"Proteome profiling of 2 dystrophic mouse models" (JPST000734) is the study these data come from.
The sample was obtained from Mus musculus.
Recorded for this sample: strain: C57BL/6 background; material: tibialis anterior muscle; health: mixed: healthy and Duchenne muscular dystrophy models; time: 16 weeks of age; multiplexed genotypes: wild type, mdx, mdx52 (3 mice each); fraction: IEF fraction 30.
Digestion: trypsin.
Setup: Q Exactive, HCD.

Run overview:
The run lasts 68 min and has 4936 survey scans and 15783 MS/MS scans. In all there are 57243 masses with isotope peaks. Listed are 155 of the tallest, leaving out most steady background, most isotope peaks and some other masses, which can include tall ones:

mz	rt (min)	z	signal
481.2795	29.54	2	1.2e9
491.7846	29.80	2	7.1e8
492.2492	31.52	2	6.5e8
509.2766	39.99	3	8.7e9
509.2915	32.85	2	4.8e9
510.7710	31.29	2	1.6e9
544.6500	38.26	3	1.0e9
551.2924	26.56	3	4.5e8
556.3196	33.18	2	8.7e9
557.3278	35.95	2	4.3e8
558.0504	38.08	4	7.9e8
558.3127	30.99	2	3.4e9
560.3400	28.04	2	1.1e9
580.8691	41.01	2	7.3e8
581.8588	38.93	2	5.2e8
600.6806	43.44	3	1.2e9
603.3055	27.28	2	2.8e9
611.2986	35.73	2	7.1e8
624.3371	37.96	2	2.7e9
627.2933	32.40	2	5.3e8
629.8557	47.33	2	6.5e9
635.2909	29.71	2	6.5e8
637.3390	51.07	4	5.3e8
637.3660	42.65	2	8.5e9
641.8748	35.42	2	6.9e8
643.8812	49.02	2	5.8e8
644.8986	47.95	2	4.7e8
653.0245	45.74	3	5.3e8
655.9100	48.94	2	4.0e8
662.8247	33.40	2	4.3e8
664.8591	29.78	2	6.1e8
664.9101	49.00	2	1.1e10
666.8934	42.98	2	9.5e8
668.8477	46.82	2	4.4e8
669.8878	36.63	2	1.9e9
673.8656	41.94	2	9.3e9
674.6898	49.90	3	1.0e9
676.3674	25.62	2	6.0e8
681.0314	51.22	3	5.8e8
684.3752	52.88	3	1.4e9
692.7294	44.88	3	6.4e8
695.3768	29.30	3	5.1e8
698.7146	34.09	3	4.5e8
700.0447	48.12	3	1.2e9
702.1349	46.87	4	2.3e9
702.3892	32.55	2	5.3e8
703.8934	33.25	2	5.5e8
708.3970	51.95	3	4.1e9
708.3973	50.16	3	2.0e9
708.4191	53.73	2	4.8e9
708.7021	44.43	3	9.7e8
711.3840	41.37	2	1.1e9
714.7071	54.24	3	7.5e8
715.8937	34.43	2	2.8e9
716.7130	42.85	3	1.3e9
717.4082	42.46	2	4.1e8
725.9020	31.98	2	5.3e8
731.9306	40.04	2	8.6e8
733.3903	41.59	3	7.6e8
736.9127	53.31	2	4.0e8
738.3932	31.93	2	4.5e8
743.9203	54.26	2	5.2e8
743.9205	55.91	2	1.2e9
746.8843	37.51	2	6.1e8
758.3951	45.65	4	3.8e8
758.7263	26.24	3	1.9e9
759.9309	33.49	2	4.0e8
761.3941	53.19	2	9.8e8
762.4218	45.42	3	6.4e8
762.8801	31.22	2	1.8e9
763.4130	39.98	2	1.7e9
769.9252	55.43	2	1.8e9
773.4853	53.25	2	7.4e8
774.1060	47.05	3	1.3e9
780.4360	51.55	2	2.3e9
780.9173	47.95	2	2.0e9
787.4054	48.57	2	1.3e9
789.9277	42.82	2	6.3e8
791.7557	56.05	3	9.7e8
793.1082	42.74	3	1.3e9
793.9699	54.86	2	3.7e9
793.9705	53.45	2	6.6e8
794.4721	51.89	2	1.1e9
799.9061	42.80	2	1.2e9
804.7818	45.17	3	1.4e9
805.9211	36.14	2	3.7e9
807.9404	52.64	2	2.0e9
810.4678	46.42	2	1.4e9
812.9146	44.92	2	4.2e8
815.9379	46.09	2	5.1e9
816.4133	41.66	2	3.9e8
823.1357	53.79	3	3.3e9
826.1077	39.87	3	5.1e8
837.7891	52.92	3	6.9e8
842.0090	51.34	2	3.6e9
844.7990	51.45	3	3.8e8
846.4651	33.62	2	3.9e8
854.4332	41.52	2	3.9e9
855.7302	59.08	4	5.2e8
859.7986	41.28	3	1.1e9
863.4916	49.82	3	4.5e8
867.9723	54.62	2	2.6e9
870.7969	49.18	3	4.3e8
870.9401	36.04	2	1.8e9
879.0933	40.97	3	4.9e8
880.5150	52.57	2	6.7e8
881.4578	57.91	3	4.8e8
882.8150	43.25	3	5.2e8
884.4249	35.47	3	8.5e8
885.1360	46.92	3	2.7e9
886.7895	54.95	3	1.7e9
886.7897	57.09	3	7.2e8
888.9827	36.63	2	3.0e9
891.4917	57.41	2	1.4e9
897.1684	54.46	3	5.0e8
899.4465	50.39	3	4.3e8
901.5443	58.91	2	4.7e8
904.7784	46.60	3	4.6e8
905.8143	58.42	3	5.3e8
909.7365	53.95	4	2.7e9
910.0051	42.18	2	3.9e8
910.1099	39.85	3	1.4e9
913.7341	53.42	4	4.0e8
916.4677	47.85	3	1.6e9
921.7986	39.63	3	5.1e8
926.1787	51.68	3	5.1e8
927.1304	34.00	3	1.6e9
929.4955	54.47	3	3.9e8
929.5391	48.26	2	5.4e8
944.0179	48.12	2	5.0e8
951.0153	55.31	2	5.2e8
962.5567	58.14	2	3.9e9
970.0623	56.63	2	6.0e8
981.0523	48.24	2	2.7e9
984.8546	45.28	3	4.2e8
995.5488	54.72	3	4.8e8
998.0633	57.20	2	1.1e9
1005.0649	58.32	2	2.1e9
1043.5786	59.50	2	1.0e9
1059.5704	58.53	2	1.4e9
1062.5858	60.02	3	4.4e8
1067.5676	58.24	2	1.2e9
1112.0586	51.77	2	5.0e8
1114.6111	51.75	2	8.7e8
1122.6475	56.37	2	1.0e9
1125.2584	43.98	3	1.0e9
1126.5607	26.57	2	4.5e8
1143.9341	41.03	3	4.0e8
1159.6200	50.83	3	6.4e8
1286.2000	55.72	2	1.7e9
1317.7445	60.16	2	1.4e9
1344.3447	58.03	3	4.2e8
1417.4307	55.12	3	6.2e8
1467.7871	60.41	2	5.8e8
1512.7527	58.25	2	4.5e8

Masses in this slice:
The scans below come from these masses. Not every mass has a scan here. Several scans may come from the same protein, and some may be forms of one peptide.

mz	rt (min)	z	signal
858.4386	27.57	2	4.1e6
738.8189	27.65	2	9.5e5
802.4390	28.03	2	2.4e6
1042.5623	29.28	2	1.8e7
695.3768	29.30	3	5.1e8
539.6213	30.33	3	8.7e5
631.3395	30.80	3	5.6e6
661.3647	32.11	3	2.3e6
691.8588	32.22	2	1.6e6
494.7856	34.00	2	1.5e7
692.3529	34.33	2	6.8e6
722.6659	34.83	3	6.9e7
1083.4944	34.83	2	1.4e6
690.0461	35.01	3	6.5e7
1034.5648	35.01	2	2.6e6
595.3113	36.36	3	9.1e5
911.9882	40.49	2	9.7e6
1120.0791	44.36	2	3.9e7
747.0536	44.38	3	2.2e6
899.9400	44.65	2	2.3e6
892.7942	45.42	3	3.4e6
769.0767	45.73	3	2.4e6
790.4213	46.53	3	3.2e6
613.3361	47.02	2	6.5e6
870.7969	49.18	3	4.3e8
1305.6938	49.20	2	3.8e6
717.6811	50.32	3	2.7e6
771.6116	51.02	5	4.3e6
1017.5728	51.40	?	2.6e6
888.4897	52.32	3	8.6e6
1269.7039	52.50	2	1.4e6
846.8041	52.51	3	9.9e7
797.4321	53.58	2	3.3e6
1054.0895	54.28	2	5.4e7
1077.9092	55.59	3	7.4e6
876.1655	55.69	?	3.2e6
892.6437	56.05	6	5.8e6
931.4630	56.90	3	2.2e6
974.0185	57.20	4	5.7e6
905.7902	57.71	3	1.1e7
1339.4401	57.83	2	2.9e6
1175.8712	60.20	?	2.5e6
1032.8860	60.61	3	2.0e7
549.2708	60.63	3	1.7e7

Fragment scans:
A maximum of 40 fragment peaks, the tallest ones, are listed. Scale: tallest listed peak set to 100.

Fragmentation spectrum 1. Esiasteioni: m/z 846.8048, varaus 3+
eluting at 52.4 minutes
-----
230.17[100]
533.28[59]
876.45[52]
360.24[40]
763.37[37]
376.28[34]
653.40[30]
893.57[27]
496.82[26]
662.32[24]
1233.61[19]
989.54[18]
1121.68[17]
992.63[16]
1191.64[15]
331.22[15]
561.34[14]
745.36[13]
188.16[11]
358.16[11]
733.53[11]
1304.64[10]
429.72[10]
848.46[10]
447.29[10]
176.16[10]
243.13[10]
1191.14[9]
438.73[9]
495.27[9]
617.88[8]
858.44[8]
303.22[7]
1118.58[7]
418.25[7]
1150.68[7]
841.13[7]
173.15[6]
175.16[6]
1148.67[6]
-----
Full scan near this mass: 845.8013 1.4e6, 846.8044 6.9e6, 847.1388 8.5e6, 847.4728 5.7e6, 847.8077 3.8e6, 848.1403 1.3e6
Top candidate: (tmt)-TSDETLLEDAIEVC(cam)K(tmt)K(tmt) [99%]
Source protein: Ubiquitin carboxyl-terminal hydrolase isozyme L3 (Uchl3, Q9JKB1)
Peaks accounted for:
230.17 tag ion
533.28 b3
876.45 b6
763.37 b5
376.28 y1
653.40 y7++
893.57 y3
496.82 y4++
662.32 b4
1233.61 b9
989.54 b7
1121.68 y5
992.63 y4
331.22 b1
561.34 y5++
745.36 b5-H2O
358.16 internal LED
733.53 y2
1304.64 b10
848.46 a6
447.29 y3++
243.13 internal LE
617.88 y6++
858.44 b6-H2O
303.22 a1
1118.58 b8
418.25 b2
841.13 parent-NH3+++

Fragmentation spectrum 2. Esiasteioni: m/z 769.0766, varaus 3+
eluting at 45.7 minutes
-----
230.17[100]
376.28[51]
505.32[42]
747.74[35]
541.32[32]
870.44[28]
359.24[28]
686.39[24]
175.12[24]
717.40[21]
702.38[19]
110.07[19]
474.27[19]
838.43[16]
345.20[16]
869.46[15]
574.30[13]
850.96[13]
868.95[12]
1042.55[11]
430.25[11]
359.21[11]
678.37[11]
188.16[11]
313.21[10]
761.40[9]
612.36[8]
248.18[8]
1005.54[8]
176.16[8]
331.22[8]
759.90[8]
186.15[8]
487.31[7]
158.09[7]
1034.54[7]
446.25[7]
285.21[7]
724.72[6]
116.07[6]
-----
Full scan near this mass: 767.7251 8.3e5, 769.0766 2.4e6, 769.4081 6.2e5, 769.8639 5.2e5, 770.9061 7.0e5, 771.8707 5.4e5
Top candidate: (tmt)-M(ox)LDAE(me)DIVNTARPDEK(tmt) [30%]; or (tmt)-M(ox)LDAED(me)IVNTARPDEK(tmt) [5%]; or other [65%]
Localization is not certain.
Source protein: Alpha-actinin-4 (Actn4, P57780), if the peptide is right
Fragments explained for the first candidate:
230.17 tag ion
376.28 y1
505.32 y2
747.74 parent-CH4SO+++
541.32 b3-CH4SO
870.44 b6-CH4SO
686.39 y10++
717.40 y4
850.96 y13++
612.36 b4-CH4SO
487.31 y2-H2O

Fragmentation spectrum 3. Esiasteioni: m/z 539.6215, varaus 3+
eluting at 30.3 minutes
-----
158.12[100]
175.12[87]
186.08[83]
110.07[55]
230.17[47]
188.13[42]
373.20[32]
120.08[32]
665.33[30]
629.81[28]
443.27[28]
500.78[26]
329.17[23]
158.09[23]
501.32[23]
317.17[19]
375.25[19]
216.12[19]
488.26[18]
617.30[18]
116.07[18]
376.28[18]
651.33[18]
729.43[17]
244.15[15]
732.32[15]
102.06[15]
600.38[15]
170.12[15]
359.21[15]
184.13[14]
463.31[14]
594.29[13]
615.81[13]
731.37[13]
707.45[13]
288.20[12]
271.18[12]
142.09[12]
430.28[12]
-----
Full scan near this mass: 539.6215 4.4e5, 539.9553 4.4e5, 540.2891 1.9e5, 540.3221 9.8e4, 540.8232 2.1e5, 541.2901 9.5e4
Top candidate: (tmt)-EEEDREVAAAIR [99%]
Source protein: E3 ubiquitin-protein ligase ZNF598 (Znf598, Q80YR4)
Peaks accounted for:
175.12 y1
230.17 tag ion
665.33 b10++
629.81 b9++
443.27 y8++
500.78 y9++
158.09 y1-NH3
501.32 y5
488.26 b2
617.30 b3
729.43 y7
732.32 b4
102.06 E immonium
600.38 y6
359.21 b1
594.29 b8++
288.20 y2
271.18 y2-NH3
430.28 y4

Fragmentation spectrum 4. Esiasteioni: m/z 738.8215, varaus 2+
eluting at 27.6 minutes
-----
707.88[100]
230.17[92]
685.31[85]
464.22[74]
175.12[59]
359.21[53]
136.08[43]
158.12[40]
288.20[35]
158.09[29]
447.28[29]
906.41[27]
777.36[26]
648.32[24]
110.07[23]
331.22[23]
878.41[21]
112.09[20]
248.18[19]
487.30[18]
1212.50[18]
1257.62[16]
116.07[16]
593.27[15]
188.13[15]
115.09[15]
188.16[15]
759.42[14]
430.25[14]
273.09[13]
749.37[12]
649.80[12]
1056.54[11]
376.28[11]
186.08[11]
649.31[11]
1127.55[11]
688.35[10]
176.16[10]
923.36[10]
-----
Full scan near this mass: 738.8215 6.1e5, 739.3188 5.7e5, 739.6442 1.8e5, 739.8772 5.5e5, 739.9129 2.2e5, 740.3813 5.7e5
Top candidate: unidentified

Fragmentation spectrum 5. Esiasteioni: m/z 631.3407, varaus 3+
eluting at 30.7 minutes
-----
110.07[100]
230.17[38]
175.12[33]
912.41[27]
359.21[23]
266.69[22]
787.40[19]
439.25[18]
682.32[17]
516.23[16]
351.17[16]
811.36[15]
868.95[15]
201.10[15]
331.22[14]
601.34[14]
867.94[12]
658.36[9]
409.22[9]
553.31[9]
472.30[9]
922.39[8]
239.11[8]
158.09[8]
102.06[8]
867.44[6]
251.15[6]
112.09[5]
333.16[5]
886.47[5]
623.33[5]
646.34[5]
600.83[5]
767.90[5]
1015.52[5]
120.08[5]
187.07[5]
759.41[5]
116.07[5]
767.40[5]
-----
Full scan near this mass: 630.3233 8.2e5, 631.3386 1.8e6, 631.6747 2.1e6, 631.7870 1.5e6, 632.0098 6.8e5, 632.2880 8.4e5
Top candidate: (tmt)-ELEGEVESEQ(deam)K(tmt)R [98%]
Source protein: Myosin-2 (Myh2, G3UW82)
Peaks accounted for:
230.17 tag ion
175.12 y1
359.21 b1
266.69 y2++
787.40 b5
439.25 y5++
331.22 y3++
601.34 b3
658.36 b4
553.31 y7++
472.30 b2
158.09 y1-NH3
102.06 E immonium
112.09 R-NH3 immonium
886.47 b6
646.34 y9++
767.90 y11++ isotope
1015.52 b7
759.41 a5
767.40 y11++

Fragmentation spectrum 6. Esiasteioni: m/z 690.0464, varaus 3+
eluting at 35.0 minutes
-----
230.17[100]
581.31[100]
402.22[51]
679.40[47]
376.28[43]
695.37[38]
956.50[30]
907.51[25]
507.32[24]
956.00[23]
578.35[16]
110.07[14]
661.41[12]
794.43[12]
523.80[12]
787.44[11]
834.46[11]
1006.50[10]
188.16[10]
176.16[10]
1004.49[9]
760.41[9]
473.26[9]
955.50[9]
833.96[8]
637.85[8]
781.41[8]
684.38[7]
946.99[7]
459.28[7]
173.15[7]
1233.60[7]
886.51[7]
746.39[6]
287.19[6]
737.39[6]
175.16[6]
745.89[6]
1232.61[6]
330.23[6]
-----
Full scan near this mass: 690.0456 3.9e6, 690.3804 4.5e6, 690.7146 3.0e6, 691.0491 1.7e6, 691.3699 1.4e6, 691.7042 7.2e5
Top candidate: (tmt)-GDASK(tmt)EDIDTAMK(tmt) [99%]
Source protein: Hydroxyacyl-coenzyme A dehydrogenase, mitochondrial (Hadh, Q61425)
Peaks accounted for:
230.17 tag ion
581.31 b7++
402.22 b2
679.40 y4
376.28 y1
695.37 b9++
907.51 y6
507.32 y2
578.35 y3
794.43 y5
523.80 b6++
834.46 y11++ isotope
473.26 b3
833.96 y11++
637.85 b8++
781.41 b11++
459.28 b5++
746.39 b10++ isotope
287.19 b1
745.89 b10++

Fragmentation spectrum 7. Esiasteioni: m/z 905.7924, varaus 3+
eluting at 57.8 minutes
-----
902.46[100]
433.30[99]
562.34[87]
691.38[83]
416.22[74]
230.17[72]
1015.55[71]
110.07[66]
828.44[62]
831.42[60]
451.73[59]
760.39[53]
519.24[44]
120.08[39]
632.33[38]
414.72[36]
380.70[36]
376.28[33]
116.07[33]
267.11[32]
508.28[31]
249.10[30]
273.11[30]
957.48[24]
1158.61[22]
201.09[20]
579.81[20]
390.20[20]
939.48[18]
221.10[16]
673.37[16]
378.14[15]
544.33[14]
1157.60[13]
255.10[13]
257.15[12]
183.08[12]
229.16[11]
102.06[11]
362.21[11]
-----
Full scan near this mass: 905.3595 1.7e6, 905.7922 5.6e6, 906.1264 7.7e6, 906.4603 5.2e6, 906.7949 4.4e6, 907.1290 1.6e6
Top candidate: (tmt)-C(cam)ELQAALE(me)EAEASLEHEEGK(tmt) [45%]; or (tmt)-C(cam)EIQAALE(me)EAEASLEHEEGK(tmt) [45%]
The sequence fits with Ile and with Leu.
Source protein: Myosin-2 (Myh2, G3UW82) (or a close relative)
Fragments explained for the first candidate:
902.46 b6
433.30 y2
562.34 y3
691.38 y4
230.17 tag ion
1015.55 b7
110.07 H immonium
828.44 y5
831.42 b5
760.39 b4
519.24 b2
632.33 b3
414.72 y5++
376.28 y1
267.11 internal EH
249.10 internal EH-H2O
273.11 internal E(me)E
957.48 y6
1158.61 b8
201.09 internal EA
390.20 b1
939.48 y6-H2O
673.37 y4-H2O
544.33 y3-H2O
1157.60 y8
255.10 internal E(me)E-H2O
257.15 internal LE(me)
183.08 internal EA-H2O
229.16 internal LE(me)-CO
102.06 E immonium
362.21 a1

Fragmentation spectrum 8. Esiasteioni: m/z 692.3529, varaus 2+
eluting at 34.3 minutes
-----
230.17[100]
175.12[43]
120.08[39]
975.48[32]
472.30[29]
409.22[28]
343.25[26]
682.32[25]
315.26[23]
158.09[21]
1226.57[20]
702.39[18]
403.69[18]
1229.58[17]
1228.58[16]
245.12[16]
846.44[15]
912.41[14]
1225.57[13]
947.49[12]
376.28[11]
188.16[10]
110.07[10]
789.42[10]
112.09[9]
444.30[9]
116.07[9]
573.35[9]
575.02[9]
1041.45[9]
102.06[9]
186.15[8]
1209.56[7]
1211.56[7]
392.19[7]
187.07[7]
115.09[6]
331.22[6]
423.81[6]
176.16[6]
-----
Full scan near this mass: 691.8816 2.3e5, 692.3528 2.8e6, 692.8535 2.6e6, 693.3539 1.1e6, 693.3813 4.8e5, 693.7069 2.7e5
Top candidate: (tmt)-LQ(deam)TESGEFSR [99%]
Source protein: Myosin-2 (Myh2, G3UW82)
Peaks accounted for:
230.17 tag ion
175.12 y1
120.08 F immonium
975.48 b7
472.30 b2
409.22 y3
343.25 b1
682.32 y6
315.26 a1
158.09 y1-NH3
702.39 b4
245.12 y2-NH3
846.44 b6
912.41 y8
947.49 a7
789.42 b5
112.09 R-NH3 immonium
444.30 a2
573.35 b3
1041.45 y9
102.06 E immonium
392.19 y3-NH3
187.07 internal GE

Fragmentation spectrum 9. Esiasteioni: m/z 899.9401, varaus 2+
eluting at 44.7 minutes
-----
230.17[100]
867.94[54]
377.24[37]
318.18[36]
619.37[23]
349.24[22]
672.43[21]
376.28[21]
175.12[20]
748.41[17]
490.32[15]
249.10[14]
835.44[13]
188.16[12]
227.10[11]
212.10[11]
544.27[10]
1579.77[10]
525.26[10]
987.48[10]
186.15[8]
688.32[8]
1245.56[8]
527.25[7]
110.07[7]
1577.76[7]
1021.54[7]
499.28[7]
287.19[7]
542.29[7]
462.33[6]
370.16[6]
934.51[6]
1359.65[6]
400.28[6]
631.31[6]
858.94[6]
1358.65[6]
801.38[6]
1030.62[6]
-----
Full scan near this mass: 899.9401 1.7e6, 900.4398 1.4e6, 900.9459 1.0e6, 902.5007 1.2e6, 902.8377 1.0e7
Top candidate: (tmt)-FLEESVSM(ox)SPEE(me)R [80%]; or (tmt)-FLEESVSM(ox)SPE(me)ER [10%]
Localization is not certain.
Source protein: Ubiquitin carboxyl-terminal hydrolase isozyme L3 (Uchl3, Q9JKB1) (or a close relative)
Fragments explained for the first candidate:
230.17 tag ion
867.94 parent-CH4SO++
377.24 b1
318.18 y2
619.37 b3
349.24 a1
175.12 y1
748.41 b4
490.32 b2
835.44 b5
544.27 y4
987.48 y9-CH4SO
1245.56 y11-CH4SO
527.25 y4-NH3
1021.54 b7
462.33 a2
370.16 internal PEE(me)
934.51 b6
631.31 y5
801.38 y7-CH4SO

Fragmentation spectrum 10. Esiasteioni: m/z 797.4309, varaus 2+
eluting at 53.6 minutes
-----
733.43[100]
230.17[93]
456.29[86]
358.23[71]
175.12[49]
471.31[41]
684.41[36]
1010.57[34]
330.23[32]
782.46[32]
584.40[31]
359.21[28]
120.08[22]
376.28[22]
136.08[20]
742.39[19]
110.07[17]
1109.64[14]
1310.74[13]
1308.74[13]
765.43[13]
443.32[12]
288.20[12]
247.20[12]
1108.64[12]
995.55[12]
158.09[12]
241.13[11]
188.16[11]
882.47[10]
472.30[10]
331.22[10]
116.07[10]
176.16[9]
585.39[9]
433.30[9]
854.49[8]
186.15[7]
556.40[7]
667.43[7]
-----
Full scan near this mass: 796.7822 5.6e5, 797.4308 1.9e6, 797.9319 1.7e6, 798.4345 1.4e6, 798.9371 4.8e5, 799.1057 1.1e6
Top candidate: (tmt)-QLLM(ox)DLDVVM(ox)R [90%]
Source protein: Dual specificity mitogen-activated protein kinase kinase 4 (Map2k4, P47809)
Peaks accounted for:
230.17 tag ion
456.29 y4-CH4SO
358.23 b1
175.12 y1
471.31 b2
684.41 y6-CH4SO
1010.57 b7-CH4SO
330.23 a1
782.46 b5-CH4SO
584.40 b3
1109.64 b8-CH4SO
765.43 parent-CH4SO++
443.32 a2
158.09 y1-NH3
556.40 a3
667.43 b4-CH4SO

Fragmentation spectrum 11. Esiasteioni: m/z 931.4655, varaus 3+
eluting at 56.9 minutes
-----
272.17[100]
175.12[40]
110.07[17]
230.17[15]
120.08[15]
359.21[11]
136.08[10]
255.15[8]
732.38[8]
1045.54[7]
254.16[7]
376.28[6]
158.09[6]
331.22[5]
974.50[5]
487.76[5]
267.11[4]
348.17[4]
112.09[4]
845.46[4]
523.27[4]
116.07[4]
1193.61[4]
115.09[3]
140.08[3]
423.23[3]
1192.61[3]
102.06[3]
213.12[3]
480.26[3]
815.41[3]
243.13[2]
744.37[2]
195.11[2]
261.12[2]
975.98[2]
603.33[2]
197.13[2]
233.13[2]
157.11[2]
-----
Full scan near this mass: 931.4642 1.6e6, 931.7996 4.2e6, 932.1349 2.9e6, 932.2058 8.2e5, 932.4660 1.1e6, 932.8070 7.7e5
Top candidate: (tmt)-EPFELEAFYTNLHEVPYPDPR [99%]
Source protein: Heat shock 70 kDa protein 4L (Hspa4l, P48722)
Peaks accounted for:
272.17 y2
175.12 y1
110.07 H immonium
230.17 tag ion
120.08 F immonium
359.21 b1
136.08 Y immonium
255.15 y2-NH3
732.38 b4
1045.54 b7
254.16 y2-H2O
158.09 y1-NH3
331.22 a1
974.50 b6
267.11 internal HE
112.09 R-NH3 immonium
845.46 b5
1193.61 b8 isotope
1192.61 b8
102.06 E immonium
243.13 internal EL
744.37 y6
261.12 internal PY
603.33 b3
197.13 internal VP
233.13 internal PY-CO
157.11 y1-H2O

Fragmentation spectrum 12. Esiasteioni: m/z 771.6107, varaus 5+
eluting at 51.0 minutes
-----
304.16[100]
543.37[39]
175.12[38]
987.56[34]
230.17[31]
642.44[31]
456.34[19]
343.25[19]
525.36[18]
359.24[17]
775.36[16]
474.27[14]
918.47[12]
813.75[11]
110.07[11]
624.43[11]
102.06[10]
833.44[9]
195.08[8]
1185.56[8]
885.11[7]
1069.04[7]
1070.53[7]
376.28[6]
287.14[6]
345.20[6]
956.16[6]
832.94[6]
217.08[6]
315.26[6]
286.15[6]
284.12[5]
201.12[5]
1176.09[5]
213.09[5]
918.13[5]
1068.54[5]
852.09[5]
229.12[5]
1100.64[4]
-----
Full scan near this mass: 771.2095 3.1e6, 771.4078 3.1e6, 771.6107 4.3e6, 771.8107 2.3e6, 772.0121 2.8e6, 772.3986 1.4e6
Top candidate: (tmt)-LISVETDIVVDHYK(tmt)EEK(tmt)FEDTSPADER with an M+2 precursor [90%]
Source protein: Heat shock protein 75 kDa, mitochondrial (Trap1, Q9CQN1)
Peaks accounted for:
304.16 y2
543.37 b3
175.12 y1
987.56 b7
230.17 tag ion
642.44 b4
456.34 b2
343.25 b1
525.36 b3-H2O
775.36 y7
918.47 y19+++ isotope
813.75 y16+++
110.07 H immonium
624.43 b4-H2O
102.06 E immonium
885.11 y18+++
287.14 y2-NH3
217.08 internal TD
315.26 a1
286.15 y2-H2O
284.12 internal PAD
201.12 internal IS
918.13 y19+++
852.09 y17+++
229.12 internal VE
1100.64 b8

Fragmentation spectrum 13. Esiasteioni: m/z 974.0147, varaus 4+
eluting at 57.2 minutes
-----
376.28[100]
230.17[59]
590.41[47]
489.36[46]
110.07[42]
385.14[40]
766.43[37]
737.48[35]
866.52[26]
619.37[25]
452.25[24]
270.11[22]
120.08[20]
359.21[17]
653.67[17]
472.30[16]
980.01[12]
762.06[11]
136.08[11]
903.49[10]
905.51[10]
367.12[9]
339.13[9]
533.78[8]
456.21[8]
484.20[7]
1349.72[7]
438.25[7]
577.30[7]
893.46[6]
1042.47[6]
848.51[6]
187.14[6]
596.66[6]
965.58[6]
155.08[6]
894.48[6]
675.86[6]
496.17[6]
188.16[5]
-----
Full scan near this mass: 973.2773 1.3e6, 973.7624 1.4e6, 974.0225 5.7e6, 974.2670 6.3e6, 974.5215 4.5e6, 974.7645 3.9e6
Top candidate: (tmt)-EIFFHYSEFK(tmt)GDLETLQPGDDVEFTIK(tmt) with an M+1 precursor [98%]
Source protein: Cold shock domain-containing protein E1 (Csde1, Q91W50)
Peaks accounted for:
376.28 y1
230.17 tag ion
590.41 y3
489.36 y2
110.07 H immonium
385.14 internal PGDD
766.43 b4
737.48 y4
866.52 y5
619.37 b3
452.25 b5++
270.11 internal PGD
120.08 F immonium
359.21 b1
653.67 b12+++
472.30 b2
980.01 b12++
136.08 Y immonium
903.49 b5
533.78 b6++
484.20 internal PGDDV
1349.72 y10
577.30 b7++
848.51 y5-H2O
965.58 y6
155.08 internal PG

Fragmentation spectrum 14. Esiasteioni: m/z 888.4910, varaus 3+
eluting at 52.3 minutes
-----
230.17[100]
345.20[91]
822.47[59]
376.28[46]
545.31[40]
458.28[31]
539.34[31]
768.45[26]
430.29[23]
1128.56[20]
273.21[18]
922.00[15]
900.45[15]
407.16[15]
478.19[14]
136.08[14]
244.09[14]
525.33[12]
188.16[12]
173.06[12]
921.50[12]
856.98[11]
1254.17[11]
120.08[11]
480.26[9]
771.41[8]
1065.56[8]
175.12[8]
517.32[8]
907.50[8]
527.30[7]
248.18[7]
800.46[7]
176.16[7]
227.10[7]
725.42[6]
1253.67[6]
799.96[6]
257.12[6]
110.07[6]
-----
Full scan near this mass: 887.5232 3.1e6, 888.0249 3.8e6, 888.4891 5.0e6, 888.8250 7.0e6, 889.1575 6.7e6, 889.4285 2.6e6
Top candidate: (tmt)-DISPEEIDLK(tmt)NEPWYK(tmt) [99%]
Source protein: Sorbin and SH3 domain containing 1 (Sorbs1, A0A5F8MPJ2)
Peaks accounted for:
230.17 tag ion
345.20 b1
822.47 y4
376.28 y1
545.31 b3
458.28 b2
539.34 y2
768.45 y8++
430.29 a2
1128.56 b8
922.00 b12++ isotope
900.45 b6
136.08 Y immonium
244.09 internal NE
921.50 b12++
856.98 b11++
771.41 b5
1065.56 y6
517.32 a3
527.30 b3-H2O
800.46 b10++ isotope
227.10 internal PE
725.42 y3
799.96 b10++

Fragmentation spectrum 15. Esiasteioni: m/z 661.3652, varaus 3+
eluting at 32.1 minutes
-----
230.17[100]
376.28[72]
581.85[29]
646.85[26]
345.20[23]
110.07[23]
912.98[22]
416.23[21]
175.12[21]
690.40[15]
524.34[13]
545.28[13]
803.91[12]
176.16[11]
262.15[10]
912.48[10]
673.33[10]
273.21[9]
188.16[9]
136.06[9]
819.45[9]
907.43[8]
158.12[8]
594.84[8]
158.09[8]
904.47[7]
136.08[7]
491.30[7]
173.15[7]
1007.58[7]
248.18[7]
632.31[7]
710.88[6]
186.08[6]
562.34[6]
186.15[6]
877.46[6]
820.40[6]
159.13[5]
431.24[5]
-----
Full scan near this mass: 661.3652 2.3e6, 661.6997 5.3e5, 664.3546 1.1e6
Top candidate: (tmt)-N(deam)AEQFK(tmt)DQADK(tmt) [99%]
Source protein: Myosin-9 (Myh9, Q8VDD5)
Peaks accounted for:
230.17 tag ion
376.28 y1
646.85 b7++
345.20 b1
416.23 b2
690.40 y4
545.28 b3
803.91 b10++
819.45 y10++
491.30 y2
710.88 b8++
562.34 y3
820.40 b5

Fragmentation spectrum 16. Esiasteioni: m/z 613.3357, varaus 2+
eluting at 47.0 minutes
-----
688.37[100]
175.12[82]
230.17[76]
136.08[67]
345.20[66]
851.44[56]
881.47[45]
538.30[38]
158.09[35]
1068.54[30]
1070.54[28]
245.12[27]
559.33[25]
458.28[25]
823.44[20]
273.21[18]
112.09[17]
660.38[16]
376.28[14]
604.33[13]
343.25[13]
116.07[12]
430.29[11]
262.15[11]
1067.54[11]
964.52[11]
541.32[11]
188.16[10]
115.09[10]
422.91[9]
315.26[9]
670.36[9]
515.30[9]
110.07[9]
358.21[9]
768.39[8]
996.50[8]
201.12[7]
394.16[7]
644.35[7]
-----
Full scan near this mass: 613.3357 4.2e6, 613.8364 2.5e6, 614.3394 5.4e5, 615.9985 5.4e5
Top candidate: (tmt)-DLTEYLSR [99%]
Source protein: Heterogeneous nuclear ribonucleoprotein D-like (Hnrnpdl, Q9Z130)
Peaks accounted for:
688.37 b4
175.12 y1
230.17 tag ion
136.08 Y immonium
345.20 b1
851.44 b5
881.47 y7
538.30 y4
158.09 y1-NH3
245.12 y2-NH3
559.33 b3
458.28 b2
823.44 a5
112.09 R-NH3 immonium
660.38 a4
604.33 parent-H2O++
430.29 a2
262.15 y2
964.52 b6
541.32 b3-H2O
670.36 b4-H2O
358.21 y3-NH3
768.39 y6
201.12 internal LS
394.16 internal TEY

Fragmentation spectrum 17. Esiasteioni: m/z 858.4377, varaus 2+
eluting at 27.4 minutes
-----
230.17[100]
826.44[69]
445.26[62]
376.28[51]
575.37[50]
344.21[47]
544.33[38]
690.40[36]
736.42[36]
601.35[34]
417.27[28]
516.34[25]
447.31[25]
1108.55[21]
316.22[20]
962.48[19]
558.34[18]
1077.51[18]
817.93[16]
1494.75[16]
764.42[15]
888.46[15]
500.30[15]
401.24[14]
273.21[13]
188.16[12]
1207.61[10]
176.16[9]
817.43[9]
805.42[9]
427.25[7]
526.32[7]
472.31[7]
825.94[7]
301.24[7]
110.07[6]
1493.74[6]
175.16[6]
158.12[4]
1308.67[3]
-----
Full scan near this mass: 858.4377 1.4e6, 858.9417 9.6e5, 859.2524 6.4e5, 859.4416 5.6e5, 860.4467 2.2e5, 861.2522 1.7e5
Top candidate: (tmt)-NTVGYM(ox)DDQAK(tmt) [99%]
Source protein: Collagen alpha-2(V) chain (Col5a2, Q3U962)
Peaks accounted for:
230.17 tag ion
826.44 parent-CH4SO++
445.26 b2
376.28 y1
575.37 y3
344.21 b1
544.33 b3
690.40 y4
736.42 a5
601.35 b4
417.27 a2
516.34 a3
447.31 y2
1108.55 y8-CH4SO
316.22 a1
962.48 b7-CH4SO
558.34 y3-NH3
1077.51 b8-CH4SO
764.42 b5
888.46 y6-CH4SO
1207.61 y9-CH4SO
805.42 y5
427.25 b2-H2O
526.32 b3-H2O
1308.67 y10-CH4SO

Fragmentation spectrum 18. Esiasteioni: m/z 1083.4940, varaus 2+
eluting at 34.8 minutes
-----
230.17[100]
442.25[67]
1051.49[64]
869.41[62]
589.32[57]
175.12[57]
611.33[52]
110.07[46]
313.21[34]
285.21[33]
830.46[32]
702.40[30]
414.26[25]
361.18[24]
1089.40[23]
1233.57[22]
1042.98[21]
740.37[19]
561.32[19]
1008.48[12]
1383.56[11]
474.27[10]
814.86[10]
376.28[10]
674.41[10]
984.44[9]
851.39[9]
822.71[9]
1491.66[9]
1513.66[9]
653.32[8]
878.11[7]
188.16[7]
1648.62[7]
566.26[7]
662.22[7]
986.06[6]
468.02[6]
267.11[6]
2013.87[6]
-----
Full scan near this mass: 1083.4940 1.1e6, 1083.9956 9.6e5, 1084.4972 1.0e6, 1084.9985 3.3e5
Top candidate: (tmt)-M(ox)EFLQC(cam)QDEEHIGER [99%]
Source protein: Isoform 3 of Titin (Ttn, A2ASS6-3)
Peaks accounted for:
230.17 tag ion
442.25 b2-CH4SO
1051.49 parent-CH4SO++
869.41 y7
589.32 b3-CH4SO
175.12 y1
611.33 y5
110.07 H immonium
830.46 b5-CH4SO
702.40 b4-CH4SO
361.18 y3
1233.57 b8-CH4SO
740.37 y6
1383.56 y11-NH3
474.27 y4
984.44 y8
851.39 y7-H2O
1491.66 b10-CH4SO
1513.66 y12
653.32 b3

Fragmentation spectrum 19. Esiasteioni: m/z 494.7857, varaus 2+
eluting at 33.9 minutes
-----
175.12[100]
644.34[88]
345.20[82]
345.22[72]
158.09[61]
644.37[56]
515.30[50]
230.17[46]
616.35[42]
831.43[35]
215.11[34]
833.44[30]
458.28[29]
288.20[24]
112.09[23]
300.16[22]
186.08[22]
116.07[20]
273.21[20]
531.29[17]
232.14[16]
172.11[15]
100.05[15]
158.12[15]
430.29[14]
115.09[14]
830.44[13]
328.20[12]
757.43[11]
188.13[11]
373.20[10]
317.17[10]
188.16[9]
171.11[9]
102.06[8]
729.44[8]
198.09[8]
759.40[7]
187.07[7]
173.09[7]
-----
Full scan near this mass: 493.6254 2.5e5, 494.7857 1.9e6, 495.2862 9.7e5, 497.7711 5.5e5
Top candidate: (tmt)-DLGEIGR [99%]
Source protein: Dual specificity mitogen-activated protein kinase kinase 4 (Map2k4, P47809)
Peaks accounted for:
175.12 y1
644.34 b4
345.20 b1
345.22 y3
158.09 y1-NH3
644.37 y6
515.30 b3
230.17 tag ion
616.35 a4
215.11 y2-NH3
458.28 b2
112.09 R-NH3 immonium
300.16 internal LGE
531.29 y5
232.14 y2
430.29 a2
328.20 y3-NH3
757.43 b5
171.11 internal LG
102.06 E immonium
729.44 a5
187.07 internal GE

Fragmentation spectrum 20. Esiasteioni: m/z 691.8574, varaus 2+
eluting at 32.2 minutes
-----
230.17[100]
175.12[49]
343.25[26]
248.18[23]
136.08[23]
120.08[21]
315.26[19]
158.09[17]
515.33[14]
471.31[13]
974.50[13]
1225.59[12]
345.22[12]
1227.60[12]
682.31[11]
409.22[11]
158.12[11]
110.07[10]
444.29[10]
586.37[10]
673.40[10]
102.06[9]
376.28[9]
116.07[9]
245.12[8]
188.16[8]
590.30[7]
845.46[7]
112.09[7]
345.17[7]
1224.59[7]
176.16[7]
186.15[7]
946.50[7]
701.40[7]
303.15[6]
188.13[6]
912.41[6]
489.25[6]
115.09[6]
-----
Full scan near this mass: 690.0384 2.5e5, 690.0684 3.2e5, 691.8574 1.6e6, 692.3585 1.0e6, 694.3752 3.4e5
Compared with scan 8, the neutral mass is about 0.99 Da lighter. The peaks in common include that scan's b1, y1, y3, y6 and y8. Moved by the same mass: scan 8's b2 to 471.31, b4 to 701.40, b6 to 845.46, b7 to 974.50.
Top candidate: (tmt)-LQTESGEFSR [98%]
Source protein: Myosin-2 (Myh2, G3UW82)
Peaks accounted for:
230.17 tag ion
175.12 y1
343.25 b1
120.08 F immonium
315.26 a1
158.09 y1-NH3
471.31 b2
974.50 b7
682.31 y6
409.22 y3
102.06 E immonium
245.12 y2-NH3
845.46 b6
112.09 R-NH3 immonium
946.50 a7
701.40 b4
912.41 y8

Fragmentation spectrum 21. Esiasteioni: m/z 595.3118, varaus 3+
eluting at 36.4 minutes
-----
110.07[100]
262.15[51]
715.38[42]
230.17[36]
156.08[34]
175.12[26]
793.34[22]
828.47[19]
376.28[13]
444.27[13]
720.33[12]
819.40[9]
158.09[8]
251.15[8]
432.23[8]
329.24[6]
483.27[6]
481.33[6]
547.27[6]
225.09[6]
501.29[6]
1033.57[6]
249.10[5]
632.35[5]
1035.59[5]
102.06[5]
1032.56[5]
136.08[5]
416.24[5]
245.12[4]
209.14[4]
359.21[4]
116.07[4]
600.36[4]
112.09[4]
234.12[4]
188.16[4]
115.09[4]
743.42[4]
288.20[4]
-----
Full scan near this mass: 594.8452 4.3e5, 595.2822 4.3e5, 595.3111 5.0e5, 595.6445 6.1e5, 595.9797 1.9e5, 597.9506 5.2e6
Top candidate: (tmt)-VDGVDLHVANTGDSR [99%]
Source protein: [Pyruvate dehydrogenase [acetyl-transferring]]-phosphatase 1, mitochondrial (Pdp1, Q3UV70)
Peaks accounted for:
110.07 H immonium
262.15 y2
715.38 b5
230.17 tag ion
175.12 y1
828.47 b6
444.27 b2
720.33 y7
819.40 y8
158.09 y1-NH3
251.15 internal LH
329.24 b1
483.27 b7++
501.29 b3
245.12 y2-NH3
600.36 b4
112.09 R-NH3 immonium

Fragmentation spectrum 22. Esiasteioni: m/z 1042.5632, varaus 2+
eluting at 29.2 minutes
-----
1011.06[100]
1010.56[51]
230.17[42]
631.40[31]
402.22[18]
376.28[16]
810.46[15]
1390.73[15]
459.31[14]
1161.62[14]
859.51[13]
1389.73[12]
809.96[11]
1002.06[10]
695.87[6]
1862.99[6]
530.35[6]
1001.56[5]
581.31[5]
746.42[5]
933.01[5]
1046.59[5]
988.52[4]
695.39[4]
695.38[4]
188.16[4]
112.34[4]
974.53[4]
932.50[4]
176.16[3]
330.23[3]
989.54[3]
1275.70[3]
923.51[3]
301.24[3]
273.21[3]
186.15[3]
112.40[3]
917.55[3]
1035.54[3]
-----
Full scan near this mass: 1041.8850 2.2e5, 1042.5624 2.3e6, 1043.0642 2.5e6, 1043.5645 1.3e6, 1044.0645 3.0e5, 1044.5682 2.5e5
Against scan 6, the neutral mass is about 15.99 Da heavier. Recurring here: scan 6's b2, b7++ and y1. Moved by the same mass: scan 6's y4 to 695.39, y6 to 923.51.
Top candidate: (tmt)-GDASK(tmt)EDIDTAM(ox)K(tmt) [99%]
Source protein: Hydroxyacyl-coenzyme A dehydrogenase, mitochondrial (Hadh, Q61425)
Peaks accounted for:
1011.06 parent-CH4SO++ isotope
1010.56 parent-CH4SO++
230.17 tag ion
631.40 y4-CH4SO
402.22 b2
376.28 y1
1390.73 b9 isotope
459.31 y2-CH4SO
1161.62 b7
859.51 y6-CH4SO
1389.73 b9
530.35 y3-CH4SO
581.31 b7++
746.42 y5-CH4SO
1046.59 b6
695.39 y4
974.53 y7-CH4SO
923.51 y6
917.55 b5

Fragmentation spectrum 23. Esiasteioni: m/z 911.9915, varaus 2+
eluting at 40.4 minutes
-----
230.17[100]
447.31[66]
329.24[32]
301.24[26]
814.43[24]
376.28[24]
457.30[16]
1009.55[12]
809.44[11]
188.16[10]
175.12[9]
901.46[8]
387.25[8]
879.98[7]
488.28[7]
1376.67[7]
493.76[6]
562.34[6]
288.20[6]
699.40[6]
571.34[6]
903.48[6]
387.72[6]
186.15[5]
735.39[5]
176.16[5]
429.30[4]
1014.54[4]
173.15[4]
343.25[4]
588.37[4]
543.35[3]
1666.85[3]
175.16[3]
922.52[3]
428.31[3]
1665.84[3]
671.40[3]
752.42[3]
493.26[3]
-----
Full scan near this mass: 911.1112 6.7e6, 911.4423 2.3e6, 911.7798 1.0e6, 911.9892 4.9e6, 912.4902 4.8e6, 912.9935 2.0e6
Top candidate: (tmt)-VQNQDSLGW(kyn)DAK(tmt) [90%]
Source protein: Iron-sulfur clusters transporter ABCB7, mitochondrial (Abcb7, Q61102)
Peaks accounted for:
230.17 tag ion
447.31 y2
329.24 b1
301.24 a1
814.43 b5
376.28 y1
457.30 b2
1009.55 y7
809.44 y5
901.46 b6
1376.67 b10
562.34 y3
699.40 b4
571.34 b3
903.48 parent-NH3++
735.39 y4-NH3
429.30 a2
1014.54 b7
543.35 a3
922.52 y6
671.40 a4
752.42 y4

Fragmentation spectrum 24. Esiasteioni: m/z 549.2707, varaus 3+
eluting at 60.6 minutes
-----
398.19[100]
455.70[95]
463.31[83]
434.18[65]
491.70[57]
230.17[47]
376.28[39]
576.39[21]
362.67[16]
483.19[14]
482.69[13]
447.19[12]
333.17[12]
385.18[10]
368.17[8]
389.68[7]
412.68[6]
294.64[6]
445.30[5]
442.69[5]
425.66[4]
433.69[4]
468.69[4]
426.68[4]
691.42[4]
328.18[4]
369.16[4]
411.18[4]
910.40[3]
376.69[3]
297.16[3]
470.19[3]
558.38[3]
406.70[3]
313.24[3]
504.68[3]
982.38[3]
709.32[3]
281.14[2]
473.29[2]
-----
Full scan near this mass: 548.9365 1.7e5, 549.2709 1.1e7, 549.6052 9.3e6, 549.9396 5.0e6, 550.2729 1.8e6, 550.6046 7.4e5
Top candidate: (tmt)-MSSEC(cam)DVGSSK(tmt) with an M+1 precursor [30%]; or other [70%]
Source protein: Sorbin and SH3 domain containing 1 (Sorbs1, A0A5F8MPJ2), if the peptide is right
Peaks accounted for:
463.31 y2
230.17 tag ion
376.28 y1
445.30 y2-H2O

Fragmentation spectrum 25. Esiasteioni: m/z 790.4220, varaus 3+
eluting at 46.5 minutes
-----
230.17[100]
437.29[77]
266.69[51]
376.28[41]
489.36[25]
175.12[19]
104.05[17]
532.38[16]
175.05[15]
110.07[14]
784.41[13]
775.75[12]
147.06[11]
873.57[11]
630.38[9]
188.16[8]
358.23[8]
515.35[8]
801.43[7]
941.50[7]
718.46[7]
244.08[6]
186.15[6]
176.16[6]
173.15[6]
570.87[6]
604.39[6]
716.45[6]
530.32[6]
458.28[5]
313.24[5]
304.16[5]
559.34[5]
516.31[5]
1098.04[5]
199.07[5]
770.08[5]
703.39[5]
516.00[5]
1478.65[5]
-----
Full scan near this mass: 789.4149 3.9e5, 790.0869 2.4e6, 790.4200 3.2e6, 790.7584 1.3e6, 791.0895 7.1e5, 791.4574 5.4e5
Top candidate: unidentified

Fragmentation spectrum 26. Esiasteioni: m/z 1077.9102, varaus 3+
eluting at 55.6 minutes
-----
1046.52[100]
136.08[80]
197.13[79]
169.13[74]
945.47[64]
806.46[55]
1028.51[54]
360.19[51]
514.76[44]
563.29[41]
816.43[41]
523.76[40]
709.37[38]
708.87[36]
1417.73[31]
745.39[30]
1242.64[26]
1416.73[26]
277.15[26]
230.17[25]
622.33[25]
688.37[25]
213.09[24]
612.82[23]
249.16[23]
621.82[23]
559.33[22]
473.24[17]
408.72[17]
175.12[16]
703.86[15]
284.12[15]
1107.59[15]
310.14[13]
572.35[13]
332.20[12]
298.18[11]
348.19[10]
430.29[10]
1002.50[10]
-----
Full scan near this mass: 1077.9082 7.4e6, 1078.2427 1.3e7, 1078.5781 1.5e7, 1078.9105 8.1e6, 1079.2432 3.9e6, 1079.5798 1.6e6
Top candidate: (tmt)-TVEEGAETPVYLALLPPDATEPHGQLVR [90%]
Source protein: Carbonyl reductase [NADPH] 3 (Cbr3, Q8K354)
Peaks accounted for:
1046.52 b8
136.08 Y immonium
197.13 internal PV
169.13 internal PV-CO
945.47 b7
806.46 y7
1028.51 b8-H2O
360.19 internal PVY
816.43 b6
709.37 y13++ isotope
708.87 y13++
1417.73 y13 isotope
745.39 b5
1242.64 b10
1416.73 y13
277.15 internal YL
230.17 tag ion
688.37 b4
213.09 internal PD
249.16 internal YL-CO
559.33 b3
175.12 y1
284.12 internal PDA
1107.59 y10
310.14 internal PPD
572.35 y5
298.18 internal TPV
348.19 internal YLA
430.29 b2

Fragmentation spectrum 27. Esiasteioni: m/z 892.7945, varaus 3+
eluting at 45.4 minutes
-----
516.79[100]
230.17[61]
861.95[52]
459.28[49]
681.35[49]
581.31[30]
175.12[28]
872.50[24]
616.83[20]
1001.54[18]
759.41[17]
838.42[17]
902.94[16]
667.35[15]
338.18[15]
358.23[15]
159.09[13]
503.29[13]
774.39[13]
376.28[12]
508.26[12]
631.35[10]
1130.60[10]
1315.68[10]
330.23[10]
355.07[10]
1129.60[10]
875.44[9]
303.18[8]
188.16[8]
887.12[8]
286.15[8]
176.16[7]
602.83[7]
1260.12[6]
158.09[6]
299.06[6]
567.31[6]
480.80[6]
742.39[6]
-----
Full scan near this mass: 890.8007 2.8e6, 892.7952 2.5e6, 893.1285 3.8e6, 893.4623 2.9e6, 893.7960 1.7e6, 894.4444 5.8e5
Top candidate: (tmt)-QSK(tmt)DDEAEWQELQQSIQR [99%]
Source protein: Translocation protein SEC63 homolog (Sec63, Q8VHE0)
Peaks accounted for:
516.79 b5++
230.17 tag ion
459.28 b4++
681.35 b8++
581.31 b6++
175.12 y1
872.50 y7
616.83 b7++
1001.54 y8
759.41 y6
838.42 b10++
902.94 b11++
358.23 b1
159.09 W immonium
503.29 y4
774.39 b9++
631.35 y5
1130.60 y9 isotope
1315.68 y10
330.23 a1
1129.60 y9
303.18 y2
887.12 parent-NH3+++
286.15 y2-NH3
158.09 y1-NH3
742.39 y6-NH3

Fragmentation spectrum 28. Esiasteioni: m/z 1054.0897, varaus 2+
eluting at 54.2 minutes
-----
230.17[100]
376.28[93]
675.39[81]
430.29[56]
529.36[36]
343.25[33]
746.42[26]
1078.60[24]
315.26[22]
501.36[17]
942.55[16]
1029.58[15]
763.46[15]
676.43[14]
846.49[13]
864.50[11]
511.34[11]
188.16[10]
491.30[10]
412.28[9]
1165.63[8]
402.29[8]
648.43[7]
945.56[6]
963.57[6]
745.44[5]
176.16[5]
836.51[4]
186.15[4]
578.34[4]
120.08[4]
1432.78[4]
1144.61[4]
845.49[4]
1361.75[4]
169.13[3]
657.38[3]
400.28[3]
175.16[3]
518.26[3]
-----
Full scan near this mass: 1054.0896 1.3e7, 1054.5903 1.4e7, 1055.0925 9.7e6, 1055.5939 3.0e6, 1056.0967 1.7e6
Top candidate: (tmt)-LSVFSTVDSPVAPSDK(tmt) [99%]
Source protein: Presequence protease, mitochondrial (Pitrm1, Q8K411)
Peaks accounted for:
230.17 tag ion
376.28 y1
675.39 y4
430.29 b2
529.36 b3
343.25 b1
746.42 y5
1078.60 b8
315.26 a1
501.36 a3
942.55 y7
1029.58 y8
763.46 b5
676.43 b4
846.49 b6-H2O
864.50 b6
511.34 b3-H2O
491.30 y2
412.28 b2-H2O
1165.63 b9
402.29 a2
648.43 a4
945.56 b7-H2O
963.57 b7
745.44 b5-H2O
836.51 a6
578.34 y3
120.08 F immonium
1432.78 b12
1144.61 y9
845.49 y6
1361.75 b11
657.38 y4-H2O

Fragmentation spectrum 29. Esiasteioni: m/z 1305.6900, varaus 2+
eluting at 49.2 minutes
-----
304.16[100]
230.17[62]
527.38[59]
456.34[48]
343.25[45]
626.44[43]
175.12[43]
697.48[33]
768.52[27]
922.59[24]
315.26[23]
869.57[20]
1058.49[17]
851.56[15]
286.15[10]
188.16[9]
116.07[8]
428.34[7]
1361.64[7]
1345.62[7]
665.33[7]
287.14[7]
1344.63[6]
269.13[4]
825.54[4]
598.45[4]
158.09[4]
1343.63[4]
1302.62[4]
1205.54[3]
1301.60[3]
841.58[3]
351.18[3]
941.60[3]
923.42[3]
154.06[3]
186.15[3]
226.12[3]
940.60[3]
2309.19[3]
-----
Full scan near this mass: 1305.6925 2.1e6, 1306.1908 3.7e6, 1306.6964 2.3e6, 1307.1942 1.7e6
Top candidate: (tmt)-LLAVAATAPPDAPNREEVFDER [99%]
Source protein: Vinculin (Vcl, Q64727)
Peaks accounted for:
304.16 y2
230.17 tag ion
527.38 b3
456.34 b2
343.25 b1
626.44 b4
175.12 y1
697.48 b5
768.52 b6
922.59 b8-H2O
315.26 a1
869.57 b7
851.56 b7-H2O
286.15 y2-H2O
428.34 a2
1361.64 y11
665.33 y5
287.14 y2-NH3
1344.63 y11-NH3
598.45 a4
158.09 y1-NH3
1343.63 y11-H2O
841.58 a7
941.60 b8 isotope
923.42 y7
940.60 b8

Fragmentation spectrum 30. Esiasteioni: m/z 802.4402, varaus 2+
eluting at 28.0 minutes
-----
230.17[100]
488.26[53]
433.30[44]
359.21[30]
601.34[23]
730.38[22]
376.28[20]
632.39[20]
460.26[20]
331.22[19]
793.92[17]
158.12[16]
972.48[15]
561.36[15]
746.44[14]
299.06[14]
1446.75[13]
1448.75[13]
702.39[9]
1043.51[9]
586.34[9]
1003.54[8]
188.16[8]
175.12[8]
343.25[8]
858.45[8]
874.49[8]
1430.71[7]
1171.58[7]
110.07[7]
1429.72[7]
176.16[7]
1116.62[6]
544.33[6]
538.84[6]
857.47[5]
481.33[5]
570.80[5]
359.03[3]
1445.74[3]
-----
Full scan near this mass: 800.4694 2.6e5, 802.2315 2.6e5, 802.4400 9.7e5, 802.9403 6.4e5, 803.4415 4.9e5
Top candidate: (tmt)-EELEQNAQGK(tmt) [99%]
Source protein: Cardiomyopathy-associated protein 5 (Cmya5, Q70KF4)
Peaks accounted for:
230.17 tag ion
488.26 b2
433.30 y2
359.21 b1
601.34 b3
730.38 b4
376.28 y1
632.39 y4
460.26 a2
331.22 a1
793.92 parent-NH3++
972.48 b6
561.36 y3
746.44 y5
702.39 a4
1043.51 b7
1003.54 y7
858.45 b5
874.49 y6
1171.58 b8
1116.62 y8
544.33 y3-NH3
857.47 y6-NH3

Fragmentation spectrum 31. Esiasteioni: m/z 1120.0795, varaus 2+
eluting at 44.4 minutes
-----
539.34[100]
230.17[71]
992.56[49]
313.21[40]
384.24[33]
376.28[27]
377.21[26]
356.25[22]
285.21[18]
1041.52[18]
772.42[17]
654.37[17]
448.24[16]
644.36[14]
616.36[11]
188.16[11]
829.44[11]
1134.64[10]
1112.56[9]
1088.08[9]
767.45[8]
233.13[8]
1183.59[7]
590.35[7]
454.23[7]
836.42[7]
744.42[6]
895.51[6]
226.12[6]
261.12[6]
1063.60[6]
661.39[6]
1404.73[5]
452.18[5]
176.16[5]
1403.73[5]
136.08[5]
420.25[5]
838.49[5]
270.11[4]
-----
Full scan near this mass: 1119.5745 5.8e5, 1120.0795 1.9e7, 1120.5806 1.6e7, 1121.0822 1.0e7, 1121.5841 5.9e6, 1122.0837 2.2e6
Top candidate: (tmt)-M(ox)APYQGPDAAPGALDYK(tmt) [99%]
Source protein: Alpha-actinin-4 (Actn4, P57780)
Peaks accounted for:
539.34 y2
230.17 tag ion
992.56 y7
384.24 b2-CH4SO
376.28 y1
377.21 b1
1041.52 b8-CH4SO
772.42 b5-CH4SO
654.37 y3
448.24 b2
644.36 b4-CH4SO
829.44 b6-CH4SO
1134.64 y9
1112.56 b9-CH4SO
1088.08 parent-CH4SO++
767.45 y4
233.13 internal PY-CO
1183.59 b10-CH4SO
454.23 internal PGALD
836.42 b5
895.51 y6
226.12 internal APG
261.12 internal PY
1063.60 y8
1404.73 y12 isotope
1403.73 y12
136.08 Y immonium
420.25 a2
838.49 y5
270.11 internal GPD

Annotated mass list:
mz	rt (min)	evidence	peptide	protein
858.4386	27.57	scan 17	(tmt)-NTVGYM(ox)DDQAK(tmt)	Col5a2
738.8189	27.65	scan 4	no label	-
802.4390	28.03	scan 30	(tmt)-EELEQNAQGK(tmt)	Cmya5
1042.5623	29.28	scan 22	(tmt)-GDASK(tmt)EDIDTAM(ox)K(tmt)	Hadh
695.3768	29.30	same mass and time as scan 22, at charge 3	(tmt)-GDASK(tmt)EDIDTAM(ox)K(tmt)	Hadh
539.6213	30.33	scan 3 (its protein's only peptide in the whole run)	(tmt)-EEEDREVAAAIR	Znf598 (rests on one peptide)
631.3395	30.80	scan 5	(tmt)-ELEGEVESEQ(deam)K(tmt)R	Myh2
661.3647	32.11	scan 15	(tmt)-N(deam)AEQFK(tmt)DQADK(tmt)	Myh9
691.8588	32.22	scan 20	(tmt)-LQTESGEFSR	Myh2
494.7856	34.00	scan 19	(tmt)-DLGEIGR	Map2k4
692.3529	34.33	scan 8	(tmt)-LQ(deam)TESGEFSR	Myh2
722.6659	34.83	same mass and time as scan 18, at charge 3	(tmt)-M(ox)EFLQC(cam)QDEEHIGER	Ttn
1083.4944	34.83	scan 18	(tmt)-M(ox)EFLQC(cam)QDEEHIGER	Ttn
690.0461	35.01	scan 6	(tmt)-GDASK(tmt)EDIDTAMK(tmt)	Hadh
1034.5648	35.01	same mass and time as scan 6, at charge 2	(tmt)-GDASK(tmt)EDIDTAMK(tmt)	Hadh
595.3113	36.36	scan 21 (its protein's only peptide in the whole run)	(tmt)-VDGVDLHVANTGDSR	Pdp1 (rests on one peptide)
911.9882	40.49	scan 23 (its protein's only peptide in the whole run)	(tmt)-VQNQDSLGW(kyn)DAK(tmt)	Abcb7 (rests on one peptide)
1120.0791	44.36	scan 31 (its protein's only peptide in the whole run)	(tmt)-M(ox)APYQGPDAAPGALDYK(tmt)	Actn4 (rests on one peptide)
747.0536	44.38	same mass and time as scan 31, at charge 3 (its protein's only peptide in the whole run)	(tmt)-M(ox)APYQGPDAAPGALDYK(tmt)	Actn4 (rests on one peptide)
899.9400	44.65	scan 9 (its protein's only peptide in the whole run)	(tmt)-FLEESVSM(ox)SPEE(me)R (site uncertain)	Uchl3 (or a close relative) (rests on one peptide)
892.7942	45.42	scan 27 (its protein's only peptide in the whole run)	(tmt)-QSK(tmt)DDEAEWQELQQSIQR	Sec63 (rests on one peptide)
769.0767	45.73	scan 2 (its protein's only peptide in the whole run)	(tmt)-M(ox)LDAE(me)DIVNTARPDEK(tmt) (only a guess)	Actn4, if the peptide is right (rests on one peptide)
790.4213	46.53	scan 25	no label	-
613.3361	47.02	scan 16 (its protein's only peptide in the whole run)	(tmt)-DLTEYLSR	Hnrnpdl (rests on one peptide)
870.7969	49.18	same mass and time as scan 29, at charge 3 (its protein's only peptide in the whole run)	(tmt)-LLAVAATAPPDAPNREEVFDER	Vcl (rests on one peptide)
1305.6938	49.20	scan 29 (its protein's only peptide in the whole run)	(tmt)-LLAVAATAPPDAPNREEVFDER	Vcl (rests on one peptide)
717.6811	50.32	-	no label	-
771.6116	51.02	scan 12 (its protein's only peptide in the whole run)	(tmt)-LISVETDIVVDHYK(tmt)EEK(tmt)FEDTSPADER with an M+2 precursor	Trap1 (rests on one peptide)
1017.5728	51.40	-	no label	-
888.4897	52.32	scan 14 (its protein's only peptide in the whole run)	(tmt)-DISPEEIDLK(tmt)NEPWYK(tmt)	Sorbs1 (rests on one peptide)
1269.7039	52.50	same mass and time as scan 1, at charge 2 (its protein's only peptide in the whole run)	(tmt)-TSDETLLEDAIEVC(cam)K(tmt)K(tmt)	Uchl3 (rests on one peptide)
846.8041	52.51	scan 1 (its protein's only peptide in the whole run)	(tmt)-TSDETLLEDAIEVC(cam)K(tmt)K(tmt)	Uchl3 (rests on one peptide)
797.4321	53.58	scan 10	(tmt)-QLLM(ox)DLDVVM(ox)R	Map2k4
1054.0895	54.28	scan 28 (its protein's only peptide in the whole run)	(tmt)-LSVFSTVDSPVAPSDK(tmt)	Pitrm1 (rests on one peptide)
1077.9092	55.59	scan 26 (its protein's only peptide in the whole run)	(tmt)-TVEEGAETPVYLALLPPDATEPHGQLVR	Cbr3 (rests on one peptide)
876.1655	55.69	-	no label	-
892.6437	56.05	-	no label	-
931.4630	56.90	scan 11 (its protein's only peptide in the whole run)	(tmt)-EPFELEAFYTNLHEVPYPDPR	Hspa4l (rests on one peptide)
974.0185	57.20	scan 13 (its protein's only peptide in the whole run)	(tmt)-EIFFHYSEFK(tmt)GDLETLQPGDDVEFTIK(tmt) with an M+1 precursor	Csde1 (rests on one peptide)
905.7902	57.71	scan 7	(tmt)-C(cam)ELQAALE(me)EAEASLEHEEGK(tmt) (I or L uncertain)	Myh2 (or a close relative)
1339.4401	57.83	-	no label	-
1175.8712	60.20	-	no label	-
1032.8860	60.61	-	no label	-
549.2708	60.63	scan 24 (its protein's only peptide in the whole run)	(tmt)-MSSEC(cam)DVGSSK(tmt) with an M+1 precursor (only a guess)	Sorbs1, if the peptide is right (rests on one peptide)

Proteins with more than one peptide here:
- Scans 1 and 9: 2 peptides of Ubiquitin carboxyl-terminal hydrolase isozyme L3 (Uchl3, Q9JKB1). These scans cover residues 122-134 and 196-211 of its 230 residues. 1 of the peptides could also come from a close relative.
- Scans 5, 7, 8 and 20: 3 peptides of Myosin-2 (Myh2, G3UW82). These scans cover residues 1287-1296, 1545-1564 and 1828-1839 of its 1942 residues. 1 of the peptides could also come from a close relative.
- Scans 10 and 19: 2 peptides of Dual specificity mitogen-activated protein kinase kinase 4 (Map2k4, P47809). These scans cover residues 102-108 and 142-152 of its 397 residues.